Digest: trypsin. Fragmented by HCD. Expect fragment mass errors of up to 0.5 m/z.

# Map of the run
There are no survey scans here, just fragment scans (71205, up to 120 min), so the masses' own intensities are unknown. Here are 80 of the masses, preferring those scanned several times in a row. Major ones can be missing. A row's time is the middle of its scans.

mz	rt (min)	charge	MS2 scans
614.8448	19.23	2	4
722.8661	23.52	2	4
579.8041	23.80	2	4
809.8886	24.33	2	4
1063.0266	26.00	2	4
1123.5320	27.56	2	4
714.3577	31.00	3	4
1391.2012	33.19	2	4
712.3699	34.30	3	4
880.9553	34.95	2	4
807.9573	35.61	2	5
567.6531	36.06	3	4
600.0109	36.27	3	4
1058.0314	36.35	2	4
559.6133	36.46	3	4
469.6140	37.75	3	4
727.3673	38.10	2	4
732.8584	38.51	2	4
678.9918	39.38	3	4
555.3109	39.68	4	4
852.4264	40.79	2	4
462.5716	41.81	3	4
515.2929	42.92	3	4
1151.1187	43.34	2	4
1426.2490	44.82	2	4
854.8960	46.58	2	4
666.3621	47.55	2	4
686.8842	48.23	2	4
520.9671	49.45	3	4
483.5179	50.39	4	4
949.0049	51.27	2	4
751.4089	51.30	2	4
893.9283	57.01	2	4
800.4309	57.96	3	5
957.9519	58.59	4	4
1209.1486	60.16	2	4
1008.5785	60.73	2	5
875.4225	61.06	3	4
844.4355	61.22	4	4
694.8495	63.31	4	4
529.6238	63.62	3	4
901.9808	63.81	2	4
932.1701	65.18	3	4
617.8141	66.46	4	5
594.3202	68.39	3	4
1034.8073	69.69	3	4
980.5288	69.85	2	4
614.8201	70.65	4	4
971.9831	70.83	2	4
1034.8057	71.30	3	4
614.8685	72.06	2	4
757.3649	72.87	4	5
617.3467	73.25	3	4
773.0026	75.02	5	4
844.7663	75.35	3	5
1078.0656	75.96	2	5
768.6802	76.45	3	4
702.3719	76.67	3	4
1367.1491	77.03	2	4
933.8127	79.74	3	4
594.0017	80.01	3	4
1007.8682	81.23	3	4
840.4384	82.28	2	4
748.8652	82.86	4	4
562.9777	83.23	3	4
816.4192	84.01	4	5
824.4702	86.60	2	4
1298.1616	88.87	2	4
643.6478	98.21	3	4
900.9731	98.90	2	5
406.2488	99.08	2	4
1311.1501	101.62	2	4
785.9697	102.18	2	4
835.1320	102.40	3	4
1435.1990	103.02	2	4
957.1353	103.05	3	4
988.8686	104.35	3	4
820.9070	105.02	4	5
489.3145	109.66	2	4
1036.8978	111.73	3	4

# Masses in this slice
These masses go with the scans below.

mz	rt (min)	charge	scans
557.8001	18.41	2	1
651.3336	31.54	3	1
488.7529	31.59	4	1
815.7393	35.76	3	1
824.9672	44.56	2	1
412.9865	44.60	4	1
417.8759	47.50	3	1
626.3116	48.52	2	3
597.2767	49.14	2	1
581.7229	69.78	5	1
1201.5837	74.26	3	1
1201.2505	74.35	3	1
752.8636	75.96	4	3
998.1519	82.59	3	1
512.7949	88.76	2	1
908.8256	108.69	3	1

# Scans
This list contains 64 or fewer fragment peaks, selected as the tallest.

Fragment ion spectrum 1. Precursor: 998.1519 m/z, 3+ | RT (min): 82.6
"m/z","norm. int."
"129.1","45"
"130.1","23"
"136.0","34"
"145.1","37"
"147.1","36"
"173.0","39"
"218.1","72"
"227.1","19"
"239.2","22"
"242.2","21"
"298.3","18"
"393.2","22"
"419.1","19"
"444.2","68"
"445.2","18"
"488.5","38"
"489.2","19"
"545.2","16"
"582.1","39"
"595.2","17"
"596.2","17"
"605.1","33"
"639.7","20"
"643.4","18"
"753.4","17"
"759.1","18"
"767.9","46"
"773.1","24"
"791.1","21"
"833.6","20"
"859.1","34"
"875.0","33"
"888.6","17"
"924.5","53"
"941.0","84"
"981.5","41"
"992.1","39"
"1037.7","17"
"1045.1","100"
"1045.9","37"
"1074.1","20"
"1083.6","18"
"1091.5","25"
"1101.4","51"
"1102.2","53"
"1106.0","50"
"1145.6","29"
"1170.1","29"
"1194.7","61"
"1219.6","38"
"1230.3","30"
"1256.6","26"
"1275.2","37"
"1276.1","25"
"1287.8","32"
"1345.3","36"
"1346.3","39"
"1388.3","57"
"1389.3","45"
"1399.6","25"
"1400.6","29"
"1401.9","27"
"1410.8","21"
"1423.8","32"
Best hit: TAMDDAWLKLVVDQEDADGRFATPEAK, almost certain
What each peak is: 129.1 is y1-18, 145.1 is a2, 147.1 is y1, 173.0 is b2, 218.1 is y2, 419.1 is b4, 444.2 is y4, 445.2 is y4 iso1, 545.2 is y5, 605.1 is b6, 767.9 is y14^2+, 773.1 is b7-18, 791.1 is b7, 875.0 is y16^2+, 924.5 is y17^2+, 941.0 is y25^3+, 992.1 is parent-18^3+, 1037.7 is b19^2+, 1045.1 is y19^2+, 1091.5 is y10, 1101.4 is y20^2+, 1145.6 is b10, 1194.7 is y21^2+, 1230.3 is y22^2+, 1275.2 is b23^2+, 1287.8 is y23^2+, 1345.3 is y24^2+, 1388.3 is b25^2+, 1410.8 is y25^2+, 1423.8 is b26^2+

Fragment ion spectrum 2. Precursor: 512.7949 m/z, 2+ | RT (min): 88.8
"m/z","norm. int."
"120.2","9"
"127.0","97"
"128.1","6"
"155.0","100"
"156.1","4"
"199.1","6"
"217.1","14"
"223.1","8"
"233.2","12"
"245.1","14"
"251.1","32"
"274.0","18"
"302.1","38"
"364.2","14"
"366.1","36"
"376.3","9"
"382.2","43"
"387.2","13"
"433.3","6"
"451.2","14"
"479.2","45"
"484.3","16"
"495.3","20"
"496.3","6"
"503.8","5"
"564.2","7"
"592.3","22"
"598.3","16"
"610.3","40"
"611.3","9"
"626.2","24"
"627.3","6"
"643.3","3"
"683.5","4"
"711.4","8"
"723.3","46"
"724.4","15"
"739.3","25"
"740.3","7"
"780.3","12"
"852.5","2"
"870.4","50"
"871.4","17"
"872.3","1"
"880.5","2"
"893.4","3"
Best hit: GPFIDLHLL, almost certain
What each peak is: 120.2 is imm(F), 127.0 is a2, 155.0 is b2, 245.1 is y2, 274.0 is a3, 302.1 is b3, 364.2 is y3-18, 382.2 is y3, 484.3 is y8^2+, 495.3 is y4, 496.3 is y4 iso1, 503.8 is parent-18^2+, 592.3 is y5-18, 610.3 is y5, 611.3 is y5 iso1, 643.3 is b6, 723.3 is y6, 724.4 is y6 iso1, 780.3 is b7, 852.5 is y7-18, 870.4 is y7, 871.4 is y7 iso1, 893.4 is b8

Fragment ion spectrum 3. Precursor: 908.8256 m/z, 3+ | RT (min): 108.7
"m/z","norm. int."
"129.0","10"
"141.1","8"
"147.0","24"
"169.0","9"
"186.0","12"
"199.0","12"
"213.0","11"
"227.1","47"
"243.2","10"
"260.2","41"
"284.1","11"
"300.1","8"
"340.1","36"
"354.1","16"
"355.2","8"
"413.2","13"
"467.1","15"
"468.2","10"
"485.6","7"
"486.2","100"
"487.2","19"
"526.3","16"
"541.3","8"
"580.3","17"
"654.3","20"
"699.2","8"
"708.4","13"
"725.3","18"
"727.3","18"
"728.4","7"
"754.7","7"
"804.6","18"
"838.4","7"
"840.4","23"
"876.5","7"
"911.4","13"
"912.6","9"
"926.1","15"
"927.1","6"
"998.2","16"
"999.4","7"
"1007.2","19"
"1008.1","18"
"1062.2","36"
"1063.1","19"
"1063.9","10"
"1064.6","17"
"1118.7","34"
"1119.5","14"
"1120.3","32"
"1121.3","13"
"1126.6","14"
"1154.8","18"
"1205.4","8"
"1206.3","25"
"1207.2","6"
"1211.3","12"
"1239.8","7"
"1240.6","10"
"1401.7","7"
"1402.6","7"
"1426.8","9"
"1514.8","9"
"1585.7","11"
Best hit: TDHILFIASGAFQIAKPSDLIPELQ, almost certain
What each peak is: 129.0 is y1-18, 147.0 is y1, 199.0 is b2-18, 243.2 is y2-17, 260.2 is y2, 354.1 is b3, 467.1 is b4, 486.2 is y4, 487.2 is y4 iso1, 580.3 is b5, 727.3 is b6, 728.4 is b6 iso1, 840.4 is b7, 911.4 is b8, 1007.2 is b19^2+, 1120.3 is b21^2+, 1126.6 is b11, 1401.7 is b13, 1402.6 is b13 iso1, 1514.8 is b14, 1585.7 is b15

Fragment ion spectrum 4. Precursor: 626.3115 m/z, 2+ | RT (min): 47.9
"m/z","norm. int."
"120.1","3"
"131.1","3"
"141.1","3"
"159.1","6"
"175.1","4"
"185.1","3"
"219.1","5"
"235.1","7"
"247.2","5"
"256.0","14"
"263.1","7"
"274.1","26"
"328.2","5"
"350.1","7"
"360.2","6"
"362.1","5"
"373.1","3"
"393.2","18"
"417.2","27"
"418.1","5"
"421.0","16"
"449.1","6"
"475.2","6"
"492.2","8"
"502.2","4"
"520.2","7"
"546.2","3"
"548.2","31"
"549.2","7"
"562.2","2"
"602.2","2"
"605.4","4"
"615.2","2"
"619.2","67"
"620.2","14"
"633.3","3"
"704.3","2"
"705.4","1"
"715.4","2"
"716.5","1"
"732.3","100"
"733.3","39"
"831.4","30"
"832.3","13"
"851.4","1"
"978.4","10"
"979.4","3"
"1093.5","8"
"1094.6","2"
Best hit: ASDFVLAMGQGR, almost certain
What each peak is: 120.1 is imm(F), 131.1 is a2, 141.1 is b2-18, 159.1 is b2, 175.1 is y1, 256.0 is b3-18, 274.1 is b3, 360.2 is y3, 393.2 is a4, 417.2 is y4, 418.1 is y4 iso1, 421.0 is b4, 492.2 is a5, 502.2 is b5-18, 520.2 is b5, 548.2 is y5, 549.2 is y5 iso1, 602.2 is y6-17, 605.4 is a6, 615.2 is b6-18, 619.2 is y6, 620.2 is y6 iso1, 633.3 is b6, 704.3 is b7, 705.4 is b7 iso1, 732.3 is y7, 733.3 is y7 iso1, 831.4 is y8, 832.3 is y8 iso1, 978.4 is y9, 979.4 is y9 iso1, 1093.5 is y10, 1094.6 is y10 iso1

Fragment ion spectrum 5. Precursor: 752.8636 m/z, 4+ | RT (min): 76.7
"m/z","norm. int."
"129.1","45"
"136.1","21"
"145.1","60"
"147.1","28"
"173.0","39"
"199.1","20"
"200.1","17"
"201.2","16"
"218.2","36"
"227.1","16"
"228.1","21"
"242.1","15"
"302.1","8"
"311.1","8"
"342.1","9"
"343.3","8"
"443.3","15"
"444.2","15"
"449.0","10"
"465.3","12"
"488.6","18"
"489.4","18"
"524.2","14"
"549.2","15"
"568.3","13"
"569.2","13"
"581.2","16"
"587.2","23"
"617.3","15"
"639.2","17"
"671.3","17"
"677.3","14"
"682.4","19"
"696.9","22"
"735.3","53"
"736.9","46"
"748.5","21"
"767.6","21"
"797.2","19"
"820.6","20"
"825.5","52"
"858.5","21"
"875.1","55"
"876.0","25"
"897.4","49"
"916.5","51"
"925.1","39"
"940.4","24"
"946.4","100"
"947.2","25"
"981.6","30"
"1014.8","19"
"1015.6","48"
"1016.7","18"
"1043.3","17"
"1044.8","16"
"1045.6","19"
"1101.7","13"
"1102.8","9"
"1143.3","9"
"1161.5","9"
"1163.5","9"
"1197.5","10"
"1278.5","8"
Against scan 1, this peptide measures about 15.99 Da heavier. Shared peaks include scan 1's b2, y1, y2, y16^2+ and y20^2+. Shifted by that mass, divided by the ion's charge: scan 1's b10 to 1161.5, y25^3+ to 946.4.
Best hit: TAM(+15.99)DDAWLKLVVDQEDADGRFATPEAK, almost certain
What each peak is: 129.1 is y1-18, 145.1 is a2, 147.1 is y1, 173.0 is b2, 218.2 is y2, 302.1 is b3-18, 311.1 is b6^2+, 581.2 is b10^2+, 748.5 is parent-18^4+, 820.6 is y22^3+, 825.5 is y15^2+, 875.1 is y16^2+, 897.4 is y24^3+, 946.4 is y25^3+, 1101.7 is y20^2+, 1161.5 is b10, 1197.5 is b21^2+

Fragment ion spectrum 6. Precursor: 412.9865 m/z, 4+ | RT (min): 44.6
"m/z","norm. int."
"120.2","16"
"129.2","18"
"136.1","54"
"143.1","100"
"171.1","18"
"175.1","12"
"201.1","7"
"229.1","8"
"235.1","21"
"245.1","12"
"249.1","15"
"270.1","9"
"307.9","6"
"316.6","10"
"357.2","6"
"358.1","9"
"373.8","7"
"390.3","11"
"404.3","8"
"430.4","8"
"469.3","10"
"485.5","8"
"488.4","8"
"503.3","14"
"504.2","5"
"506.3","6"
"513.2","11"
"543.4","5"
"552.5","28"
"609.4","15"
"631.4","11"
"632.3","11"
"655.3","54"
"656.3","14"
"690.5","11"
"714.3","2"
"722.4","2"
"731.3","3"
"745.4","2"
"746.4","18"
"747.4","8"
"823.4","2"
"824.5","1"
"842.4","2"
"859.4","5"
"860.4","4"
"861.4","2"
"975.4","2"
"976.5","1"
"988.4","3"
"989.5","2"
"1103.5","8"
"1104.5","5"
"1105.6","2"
Best hit: GIVYIDEIDKISRK, almost certain
What each peak is: 129.2 is y1-18, 136.1 is imm(Y), 143.1 is a2, 171.1 is b2, 270.1 is b3, 373.8 is y6^2+, 390.3 is y3, 430.4 is y7^2+, 503.3 is y4, 504.2 is y4 iso1, 543.4 is y9-18^2+, 552.5 is y9^2+, 631.4 is y5, 690.5 is y11^2+, 746.4 is y6, 747.4 is y6 iso1, 859.4 is y7, 988.4 is y8, 989.5 is y8 iso1, 1103.5 is y9, 1104.5 is y9 iso1

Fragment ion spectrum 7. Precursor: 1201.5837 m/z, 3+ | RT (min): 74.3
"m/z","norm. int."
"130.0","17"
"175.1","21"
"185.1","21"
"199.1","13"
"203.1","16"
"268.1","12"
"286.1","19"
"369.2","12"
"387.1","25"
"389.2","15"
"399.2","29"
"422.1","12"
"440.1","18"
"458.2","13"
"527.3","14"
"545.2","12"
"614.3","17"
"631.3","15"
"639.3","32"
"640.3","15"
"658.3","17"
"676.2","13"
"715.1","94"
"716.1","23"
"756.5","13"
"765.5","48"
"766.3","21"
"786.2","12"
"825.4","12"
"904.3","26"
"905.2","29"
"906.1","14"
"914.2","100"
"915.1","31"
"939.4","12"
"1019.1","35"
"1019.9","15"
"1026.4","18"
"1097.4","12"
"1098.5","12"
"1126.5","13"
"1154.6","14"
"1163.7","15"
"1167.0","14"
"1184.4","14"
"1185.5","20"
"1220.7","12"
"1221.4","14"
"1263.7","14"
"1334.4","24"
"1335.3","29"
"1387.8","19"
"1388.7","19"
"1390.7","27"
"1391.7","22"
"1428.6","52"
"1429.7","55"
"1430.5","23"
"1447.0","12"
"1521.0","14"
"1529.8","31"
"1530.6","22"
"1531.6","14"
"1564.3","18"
Best hit: TTTTASMQINLNSSDPLPTVTPFSASNADSYNKK at M+1, highly likely
What each peak is: 130.0 is y1-17, 175.1 is a2, 185.1 is b2-18, 203.1 is b2, 286.1 is b3-18, 387.1 is b4-18, 389.2 is y3, 458.2 is b5-18, 545.2 is b6-18, 639.3 is y5, 640.3 is y5 iso1, 676.2 is b7-18, 715.1 is y13^2+, 765.5 is y14^2+, 825.4 is y7, 914.2 is y17^2+, 939.4 is y8, 1019.1 is y19^2+, 1026.4 is y9, 1097.4 is y10, 1154.6 is y22-18^2+, 1163.7 is y22^2+, 1184.4 is y11, 1220.7 is y23^2+, 1334.4 is y25^2+, 1390.7 is y26^2+, 1428.6 is y13, 1429.7 is y13 iso1, 1529.8 is y14, 1530.6 is y14 iso1

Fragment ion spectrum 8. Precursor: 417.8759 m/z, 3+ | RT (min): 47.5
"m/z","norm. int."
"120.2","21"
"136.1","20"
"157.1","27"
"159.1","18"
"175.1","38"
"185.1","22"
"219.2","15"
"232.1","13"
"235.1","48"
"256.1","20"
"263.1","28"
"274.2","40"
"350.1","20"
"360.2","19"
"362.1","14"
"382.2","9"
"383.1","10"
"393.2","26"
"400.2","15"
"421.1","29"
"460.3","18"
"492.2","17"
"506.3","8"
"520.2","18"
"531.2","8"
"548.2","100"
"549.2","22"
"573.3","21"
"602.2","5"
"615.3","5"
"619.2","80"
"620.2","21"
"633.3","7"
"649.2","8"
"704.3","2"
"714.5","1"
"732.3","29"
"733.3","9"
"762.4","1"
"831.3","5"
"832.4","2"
The same neutral mass as scan 4, at another charge and at about the same time. Shared peaks include scan 4's b6, b7, y1, y3, y5, y6, y7 and y8.
Best hit: ASDFVLAMGQGR, almost certain
What each peak is: 157.1 is y1-18, 159.1 is b2, 175.1 is y1, 232.1 is y2, 256.1 is b3-18, 274.2 is b3, 360.2 is y3, 393.2 is a4, 400.2 is y4-17, 421.1 is b4, 492.2 is a5, 520.2 is b5, 531.2 is y5-17, 548.2 is y5, 549.2 is y5 iso1, 602.2 is y6-17, 615.3 is b6-18, 619.2 is y6, 620.2 is y6 iso1, 633.3 is b6, 704.3 is b7, 732.3 is y7, 733.3 is y7 iso1, 831.3 is y8, 832.4 is y8 iso1

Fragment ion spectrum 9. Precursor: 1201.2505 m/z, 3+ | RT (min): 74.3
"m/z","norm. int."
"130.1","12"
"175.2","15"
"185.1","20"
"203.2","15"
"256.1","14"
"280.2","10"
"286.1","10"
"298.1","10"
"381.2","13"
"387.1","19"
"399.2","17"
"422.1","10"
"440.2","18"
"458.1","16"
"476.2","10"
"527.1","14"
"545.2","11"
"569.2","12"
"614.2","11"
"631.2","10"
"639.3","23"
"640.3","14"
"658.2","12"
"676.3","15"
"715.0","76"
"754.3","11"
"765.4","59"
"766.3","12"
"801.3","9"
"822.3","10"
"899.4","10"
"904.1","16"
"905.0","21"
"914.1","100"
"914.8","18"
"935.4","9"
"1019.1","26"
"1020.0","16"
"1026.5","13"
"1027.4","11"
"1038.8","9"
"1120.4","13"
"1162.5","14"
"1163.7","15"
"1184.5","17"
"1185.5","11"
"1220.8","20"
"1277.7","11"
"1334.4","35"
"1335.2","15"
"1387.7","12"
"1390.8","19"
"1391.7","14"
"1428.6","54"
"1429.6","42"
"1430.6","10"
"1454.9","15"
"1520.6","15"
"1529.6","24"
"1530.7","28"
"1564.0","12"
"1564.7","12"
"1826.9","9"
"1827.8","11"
Best hit: TTTTASMQINLNSSDPLPTVTPFSASNADSYNKK, almost certain
What each peak is: 203.2 is b2 or b4^2+, 286.1 is b3-18, 387.1 is b4-18, 458.1 is b5-18, 476.2 is b5, 545.2 is b6-18, 639.3 is y5, 715.0 is y13^2+, 754.3 is y6, 765.4 is y14^2+, 822.3 is b8, 905.0 is y17-18^2+, 914.1 is y17^2+, 935.4 is b9, 1019.1 is y19^2+, 1026.5 is y9, 1120.4 is y21^2+, 1162.5 is b11, 1163.7 is y22^2+, 1184.5 is y11, 1185.5 is y11 iso1, 1220.8 is y23^2+, 1334.4 is y25^2+, 1390.8 is y26^2+, 1428.6 is y13, 1429.6 is y13 iso1, 1454.9 is y27^2+, 1520.6 is y28^2+, 1529.6 is y14, 1564.0 is y29^2+, 1826.9 is y17, 1827.8 is y17 iso1

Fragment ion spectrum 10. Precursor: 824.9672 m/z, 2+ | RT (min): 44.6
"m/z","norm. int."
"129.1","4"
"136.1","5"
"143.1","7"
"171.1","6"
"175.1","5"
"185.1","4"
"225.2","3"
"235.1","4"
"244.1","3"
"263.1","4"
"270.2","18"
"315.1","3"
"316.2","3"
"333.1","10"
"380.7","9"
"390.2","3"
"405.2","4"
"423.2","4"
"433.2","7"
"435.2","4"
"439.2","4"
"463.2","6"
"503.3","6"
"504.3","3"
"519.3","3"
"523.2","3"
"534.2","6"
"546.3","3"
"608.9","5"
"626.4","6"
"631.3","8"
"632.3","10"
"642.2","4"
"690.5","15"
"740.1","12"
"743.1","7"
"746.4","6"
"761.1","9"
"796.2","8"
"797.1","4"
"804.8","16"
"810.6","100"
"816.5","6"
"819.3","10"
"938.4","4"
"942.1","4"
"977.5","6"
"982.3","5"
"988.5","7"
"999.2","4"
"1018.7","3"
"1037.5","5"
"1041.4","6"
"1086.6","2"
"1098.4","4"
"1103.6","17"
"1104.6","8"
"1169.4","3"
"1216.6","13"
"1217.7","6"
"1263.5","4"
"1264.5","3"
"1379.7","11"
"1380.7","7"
Same neutral mass as scan 6, in a different charge state and at about the same time. The peaks in common include scan 6's b3, y3, y4, y5, y6, y8, y9 and y11^2+.
Best hit: GIVYIDEIDKISRK, almost certain
What each peak is: 129.1 is y1-18, 136.1 is imm(Y), 143.1 is a2, 171.1 is b2, 270.2 is b3, 390.2 is y3, 405.2 is a4, 433.2 is b4, 503.3 is y4, 546.3 is b5, 608.9 is y10^2+, 631.3 is y5, 690.5 is y11^2+, 740.1 is y12^2+, 746.4 is y6, 988.5 is y8, 1086.6 is y9-17, 1103.6 is y9, 1104.6 is y9 iso1, 1216.6 is y10, 1217.7 is y10 iso1, 1379.7 is y11, 1380.7 is y11 iso1

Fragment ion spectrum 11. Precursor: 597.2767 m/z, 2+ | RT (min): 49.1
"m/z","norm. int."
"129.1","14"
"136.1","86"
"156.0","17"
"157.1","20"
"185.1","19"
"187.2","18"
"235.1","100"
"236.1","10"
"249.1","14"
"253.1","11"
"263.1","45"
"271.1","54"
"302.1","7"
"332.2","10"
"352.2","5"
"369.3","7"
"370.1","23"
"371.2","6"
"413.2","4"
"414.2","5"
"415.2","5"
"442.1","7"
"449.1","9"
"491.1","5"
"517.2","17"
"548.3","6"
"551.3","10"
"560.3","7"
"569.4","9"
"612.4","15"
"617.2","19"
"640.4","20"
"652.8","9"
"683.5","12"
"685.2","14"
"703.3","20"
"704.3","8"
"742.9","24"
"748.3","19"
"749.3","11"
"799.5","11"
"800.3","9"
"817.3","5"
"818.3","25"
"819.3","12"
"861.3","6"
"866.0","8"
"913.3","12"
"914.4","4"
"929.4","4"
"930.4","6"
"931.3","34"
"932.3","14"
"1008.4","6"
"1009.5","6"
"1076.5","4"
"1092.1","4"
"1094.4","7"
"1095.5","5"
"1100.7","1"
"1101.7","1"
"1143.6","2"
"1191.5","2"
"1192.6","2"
Best hit: VYLDGEFVN(+0.98)H, almost certain
What each peak is: 136.1 is imm(Y), 156.0 is y1, 235.1 is a2, 253.1 is y2-18, 263.1 is b2, 271.1 is y2, 370.1 is y3, 371.2 is y3 iso1, 491.1 is b4, 517.2 is y4, 548.3 is b5, 685.2 is y6-18, 703.3 is y6, 704.3 is y6 iso1, 818.3 is y7, 819.3 is y7 iso1, 913.3 is y8-18, 931.3 is y8, 932.3 is y8 iso1, 1076.5 is y9-18, 1094.4 is y9, 1095.5 is y9 iso1

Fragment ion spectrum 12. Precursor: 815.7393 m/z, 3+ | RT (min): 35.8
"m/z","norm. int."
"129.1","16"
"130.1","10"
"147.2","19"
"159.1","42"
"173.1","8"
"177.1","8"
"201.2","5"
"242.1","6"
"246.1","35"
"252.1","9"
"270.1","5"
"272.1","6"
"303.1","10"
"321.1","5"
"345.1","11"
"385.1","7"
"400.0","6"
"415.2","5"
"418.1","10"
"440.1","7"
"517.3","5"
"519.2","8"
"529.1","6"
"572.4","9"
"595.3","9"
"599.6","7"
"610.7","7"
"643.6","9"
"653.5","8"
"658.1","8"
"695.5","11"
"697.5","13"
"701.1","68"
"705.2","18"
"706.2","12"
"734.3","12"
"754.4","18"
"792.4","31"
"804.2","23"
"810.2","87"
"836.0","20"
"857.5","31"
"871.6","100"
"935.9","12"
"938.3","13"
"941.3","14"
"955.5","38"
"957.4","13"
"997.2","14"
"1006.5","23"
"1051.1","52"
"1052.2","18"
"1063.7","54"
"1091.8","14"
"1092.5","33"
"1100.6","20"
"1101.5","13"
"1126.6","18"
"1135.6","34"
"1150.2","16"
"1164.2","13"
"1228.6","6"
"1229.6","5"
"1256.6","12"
Best hit: REEGGQVSNWLHNHANVGDVVK, almost certain
What each peak is: 129.1 is a1 or y1-18, 147.2 is y1, 159.1 is imm(W), 173.1 is y3^2+, 246.1 is y2, 345.1 is y3, 415.2 is b3, 517.3 is y5, 529.1 is b5, 572.4 is b10^2+, 595.3 is y11^2+, 610.7 is b16^3+, 643.6 is b17^3+ or y12-17^2+, 697.5 is b12^2+, 701.1 is b19^3+, 734.3 is b20^3+, 754.4 is b13^2+, 938.3 is y9, 957.4 is b9, 1051.1 is b19^2+, 1100.6 is b20^2+, 1150.2 is b21^2+, 1256.6 is b11

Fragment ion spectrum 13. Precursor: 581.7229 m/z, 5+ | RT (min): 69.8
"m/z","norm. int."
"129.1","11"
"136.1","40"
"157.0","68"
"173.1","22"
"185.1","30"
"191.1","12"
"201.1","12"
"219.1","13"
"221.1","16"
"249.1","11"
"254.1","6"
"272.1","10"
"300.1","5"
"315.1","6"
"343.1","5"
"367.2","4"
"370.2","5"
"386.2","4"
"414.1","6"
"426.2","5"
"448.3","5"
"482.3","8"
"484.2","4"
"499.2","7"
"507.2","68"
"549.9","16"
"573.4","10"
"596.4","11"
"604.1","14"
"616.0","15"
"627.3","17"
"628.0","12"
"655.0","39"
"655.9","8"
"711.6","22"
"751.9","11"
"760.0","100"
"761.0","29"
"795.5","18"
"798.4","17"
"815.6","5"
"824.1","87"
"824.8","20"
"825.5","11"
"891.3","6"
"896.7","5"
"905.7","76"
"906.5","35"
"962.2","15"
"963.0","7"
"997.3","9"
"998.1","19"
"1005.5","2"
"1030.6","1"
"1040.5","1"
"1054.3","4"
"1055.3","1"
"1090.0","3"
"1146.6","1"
Best hit: AISIVENALAIYGAPIYVRHEVVHNR, almost certain
What each peak is: 136.1 is imm(Y), 157.0 is a2 or y1-18, 185.1 is b2, 254.1 is b3-18, 272.1 is b3, 367.2 is b4-18, 426.2 is y3, 484.2 is b5, 507.2 is y4-18, 549.9 is y14^3+, 573.4 is y9^2+, 604.1 is y15^3+, 655.0 is y10^2+, 711.6 is y11^2+, 760.0 is y12^2+, 795.5 is y13^2+, 798.4 is b8, 824.1 is y14^2+, 896.7 is y15-18^2+, 905.7 is y15^2+, 962.2 is y16^2+, 997.3 is y17^2+, 1054.3 is y18^2+, 1090.0 is y19^2+

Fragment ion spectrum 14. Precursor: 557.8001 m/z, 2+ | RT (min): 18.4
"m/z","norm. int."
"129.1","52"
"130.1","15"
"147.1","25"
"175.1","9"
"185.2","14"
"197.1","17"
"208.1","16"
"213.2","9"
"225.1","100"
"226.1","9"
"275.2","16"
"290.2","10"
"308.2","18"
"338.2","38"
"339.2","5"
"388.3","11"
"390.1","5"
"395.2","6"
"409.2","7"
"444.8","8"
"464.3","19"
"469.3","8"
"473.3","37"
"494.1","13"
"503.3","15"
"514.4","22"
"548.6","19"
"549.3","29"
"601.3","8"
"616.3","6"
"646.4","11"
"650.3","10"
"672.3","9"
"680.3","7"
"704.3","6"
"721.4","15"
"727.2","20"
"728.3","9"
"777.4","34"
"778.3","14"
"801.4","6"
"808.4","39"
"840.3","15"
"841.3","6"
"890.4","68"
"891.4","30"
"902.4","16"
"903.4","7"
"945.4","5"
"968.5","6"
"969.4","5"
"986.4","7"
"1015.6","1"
Best hit: SHLMEELKK, almost certain
What each peak is: 129.1 is y1-18, 147.1 is y1, 197.1 is a2, 225.1 is b2, 275.2 is y2, 338.2 is b3, 388.3 is y3, 469.3 is b4, 514.4 is y8^2+, 548.6 is parent-18^2+, 646.4 is y5, 727.2 is b6, 728.3 is b6 iso1, 777.4 is y6, 778.3 is y6 iso1, 840.3 is b7, 841.3 is b7 iso1, 890.4 is y7, 891.4 is y7 iso1, 968.5 is b8, 969.4 is b8 iso1

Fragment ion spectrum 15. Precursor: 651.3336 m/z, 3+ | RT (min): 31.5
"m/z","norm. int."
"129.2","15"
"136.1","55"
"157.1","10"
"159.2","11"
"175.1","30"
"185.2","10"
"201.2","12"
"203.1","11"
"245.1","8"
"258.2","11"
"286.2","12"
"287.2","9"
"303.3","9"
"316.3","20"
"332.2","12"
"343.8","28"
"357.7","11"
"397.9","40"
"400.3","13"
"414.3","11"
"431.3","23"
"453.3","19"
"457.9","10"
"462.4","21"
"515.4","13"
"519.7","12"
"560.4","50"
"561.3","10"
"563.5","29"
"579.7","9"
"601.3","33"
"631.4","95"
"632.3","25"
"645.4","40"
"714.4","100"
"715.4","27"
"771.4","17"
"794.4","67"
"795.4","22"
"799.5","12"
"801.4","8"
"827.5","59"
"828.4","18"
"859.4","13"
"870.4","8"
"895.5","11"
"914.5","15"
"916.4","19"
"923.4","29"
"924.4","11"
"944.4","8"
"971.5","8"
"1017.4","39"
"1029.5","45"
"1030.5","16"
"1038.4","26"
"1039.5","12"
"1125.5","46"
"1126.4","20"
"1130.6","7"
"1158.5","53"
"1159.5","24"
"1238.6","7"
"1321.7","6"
Best hit: AMRELLLSDEYAEQKR, almost certain
What each peak is: 136.1 is imm(Y), 157.1 is y1-18, 175.1 is y1, 203.1 is b2, 286.2 is y2-17, 303.3 is y2, 316.3 is y5^2+, 357.7 is b6^2+, 397.9 is y6^2+, 414.3 is b7^2+ or y3-17, 431.3 is y3, 457.9 is b8^2+, 462.4 is y7^2+, 515.4 is b9^2+, 519.7 is y8^2+, 560.4 is y4, 561.3 is y4 iso1, 563.5 is y9^2+, 579.7 is b10^2+, 601.3 is b5, 631.4 is y5, 632.3 is y5 iso1, 645.4 is parent-18^3+, 714.4 is b6, 715.4 is b6 iso1, 794.4 is y6, 795.4 is y6 iso1, 799.5 is a7, 827.5 is b7, 828.4 is b7 iso1, 914.5 is b8, 923.4 is y7, 924.4 is y7 iso1, 1029.5 is b9, 1030.5 is b9 iso1, 1038.4 is y8, 1039.5 is y8 iso1, 1125.5 is y9, 1126.4 is y9 iso1, 1130.6 is a10, 1158.5 is b10, 1159.5 is b10 iso1, 1238.6 is y10, 1321.7 is b11

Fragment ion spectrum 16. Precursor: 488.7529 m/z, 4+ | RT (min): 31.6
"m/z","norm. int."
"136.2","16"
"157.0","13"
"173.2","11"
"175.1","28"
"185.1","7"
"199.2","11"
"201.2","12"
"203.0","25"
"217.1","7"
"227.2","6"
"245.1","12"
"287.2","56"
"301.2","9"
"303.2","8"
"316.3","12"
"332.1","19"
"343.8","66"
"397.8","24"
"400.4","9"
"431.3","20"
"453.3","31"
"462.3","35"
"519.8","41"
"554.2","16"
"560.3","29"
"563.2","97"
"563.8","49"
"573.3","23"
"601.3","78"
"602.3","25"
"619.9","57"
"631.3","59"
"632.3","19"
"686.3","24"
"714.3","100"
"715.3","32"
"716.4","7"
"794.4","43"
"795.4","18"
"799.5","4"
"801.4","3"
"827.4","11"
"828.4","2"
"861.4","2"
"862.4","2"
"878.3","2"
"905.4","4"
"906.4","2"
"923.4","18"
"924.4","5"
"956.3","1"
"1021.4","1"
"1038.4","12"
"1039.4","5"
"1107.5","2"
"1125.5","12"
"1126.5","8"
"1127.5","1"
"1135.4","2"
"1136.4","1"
The same neutral mass as scan 15, at another charge and at about the same time. Shared peaks include that scan's y6, y6^2+, y7, y7^2+, y8, y8^2+, y9 and y9^2+.
Best hit: AMRELLLSDEYAEQKR, almost certain
What each peak is: 136.2 is imm(Y), 157.0 is y1-18, 175.1 is y1, 185.1 is b2-18, 203.0 is b2, 245.1 is b4^2+, 301.2 is b5^2+, 303.2 is y2, 316.3 is y5^2+, 397.8 is y6^2+, 431.3 is y3, 462.3 is y7^2+, 519.8 is y8^2+, 554.2 is y9-18^2+, 560.3 is y4, 563.2 is y9^2+, 573.3 is a5, 601.3 is b5, 602.3 is b5 iso1, 619.9 is y10^2+, 631.3 is y5, 632.3 is y5 iso1, 686.3 is a6, 714.3 is b6, 715.3 is b6 iso1, 794.4 is y6, 795.4 is y6 iso1, 799.5 is a7, 827.4 is b7, 828.4 is b7 iso1, 905.4 is y7-18, 923.4 is y7, 924.4 is y7 iso1, 1038.4 is y8, 1039.4 is y8 iso1, 1125.5 is y9, 1126.5 is y9 iso1

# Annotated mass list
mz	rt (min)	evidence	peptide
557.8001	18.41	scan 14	SHLMEELKK
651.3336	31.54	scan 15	AMRELLLSDEYAEQKR
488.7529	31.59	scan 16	AMRELLLSDEYAEQKR
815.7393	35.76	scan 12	REEGGQVSNWLHNHANVGDVVK
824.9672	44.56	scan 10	GIVYIDEIDKISRK
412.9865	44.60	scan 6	GIVYIDEIDKISRK
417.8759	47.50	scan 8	ASDFVLAMGQGR
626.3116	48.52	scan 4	ASDFVLAMGQGR
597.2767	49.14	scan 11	VYLDGEFVN(+0.98)H
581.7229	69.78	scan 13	AISIVENALAIYGAPIYVRHEVVHNR
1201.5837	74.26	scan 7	TTTTASMQINLNSSDPLPTVTPFSASNADSYNKK at M+1
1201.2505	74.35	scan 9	TTTTASMQINLNSSDPLPTVTPFSASNADSYNKK
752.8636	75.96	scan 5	TAM(+15.99)DDAWLKLVVDQEDADGRFATPEAK
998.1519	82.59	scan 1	TAMDDAWLKLVVDQEDADGRFATPEAK
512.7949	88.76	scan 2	GPFIDLHLL
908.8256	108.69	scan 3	TDHILFIASGAFQIAKPSDLIPELQ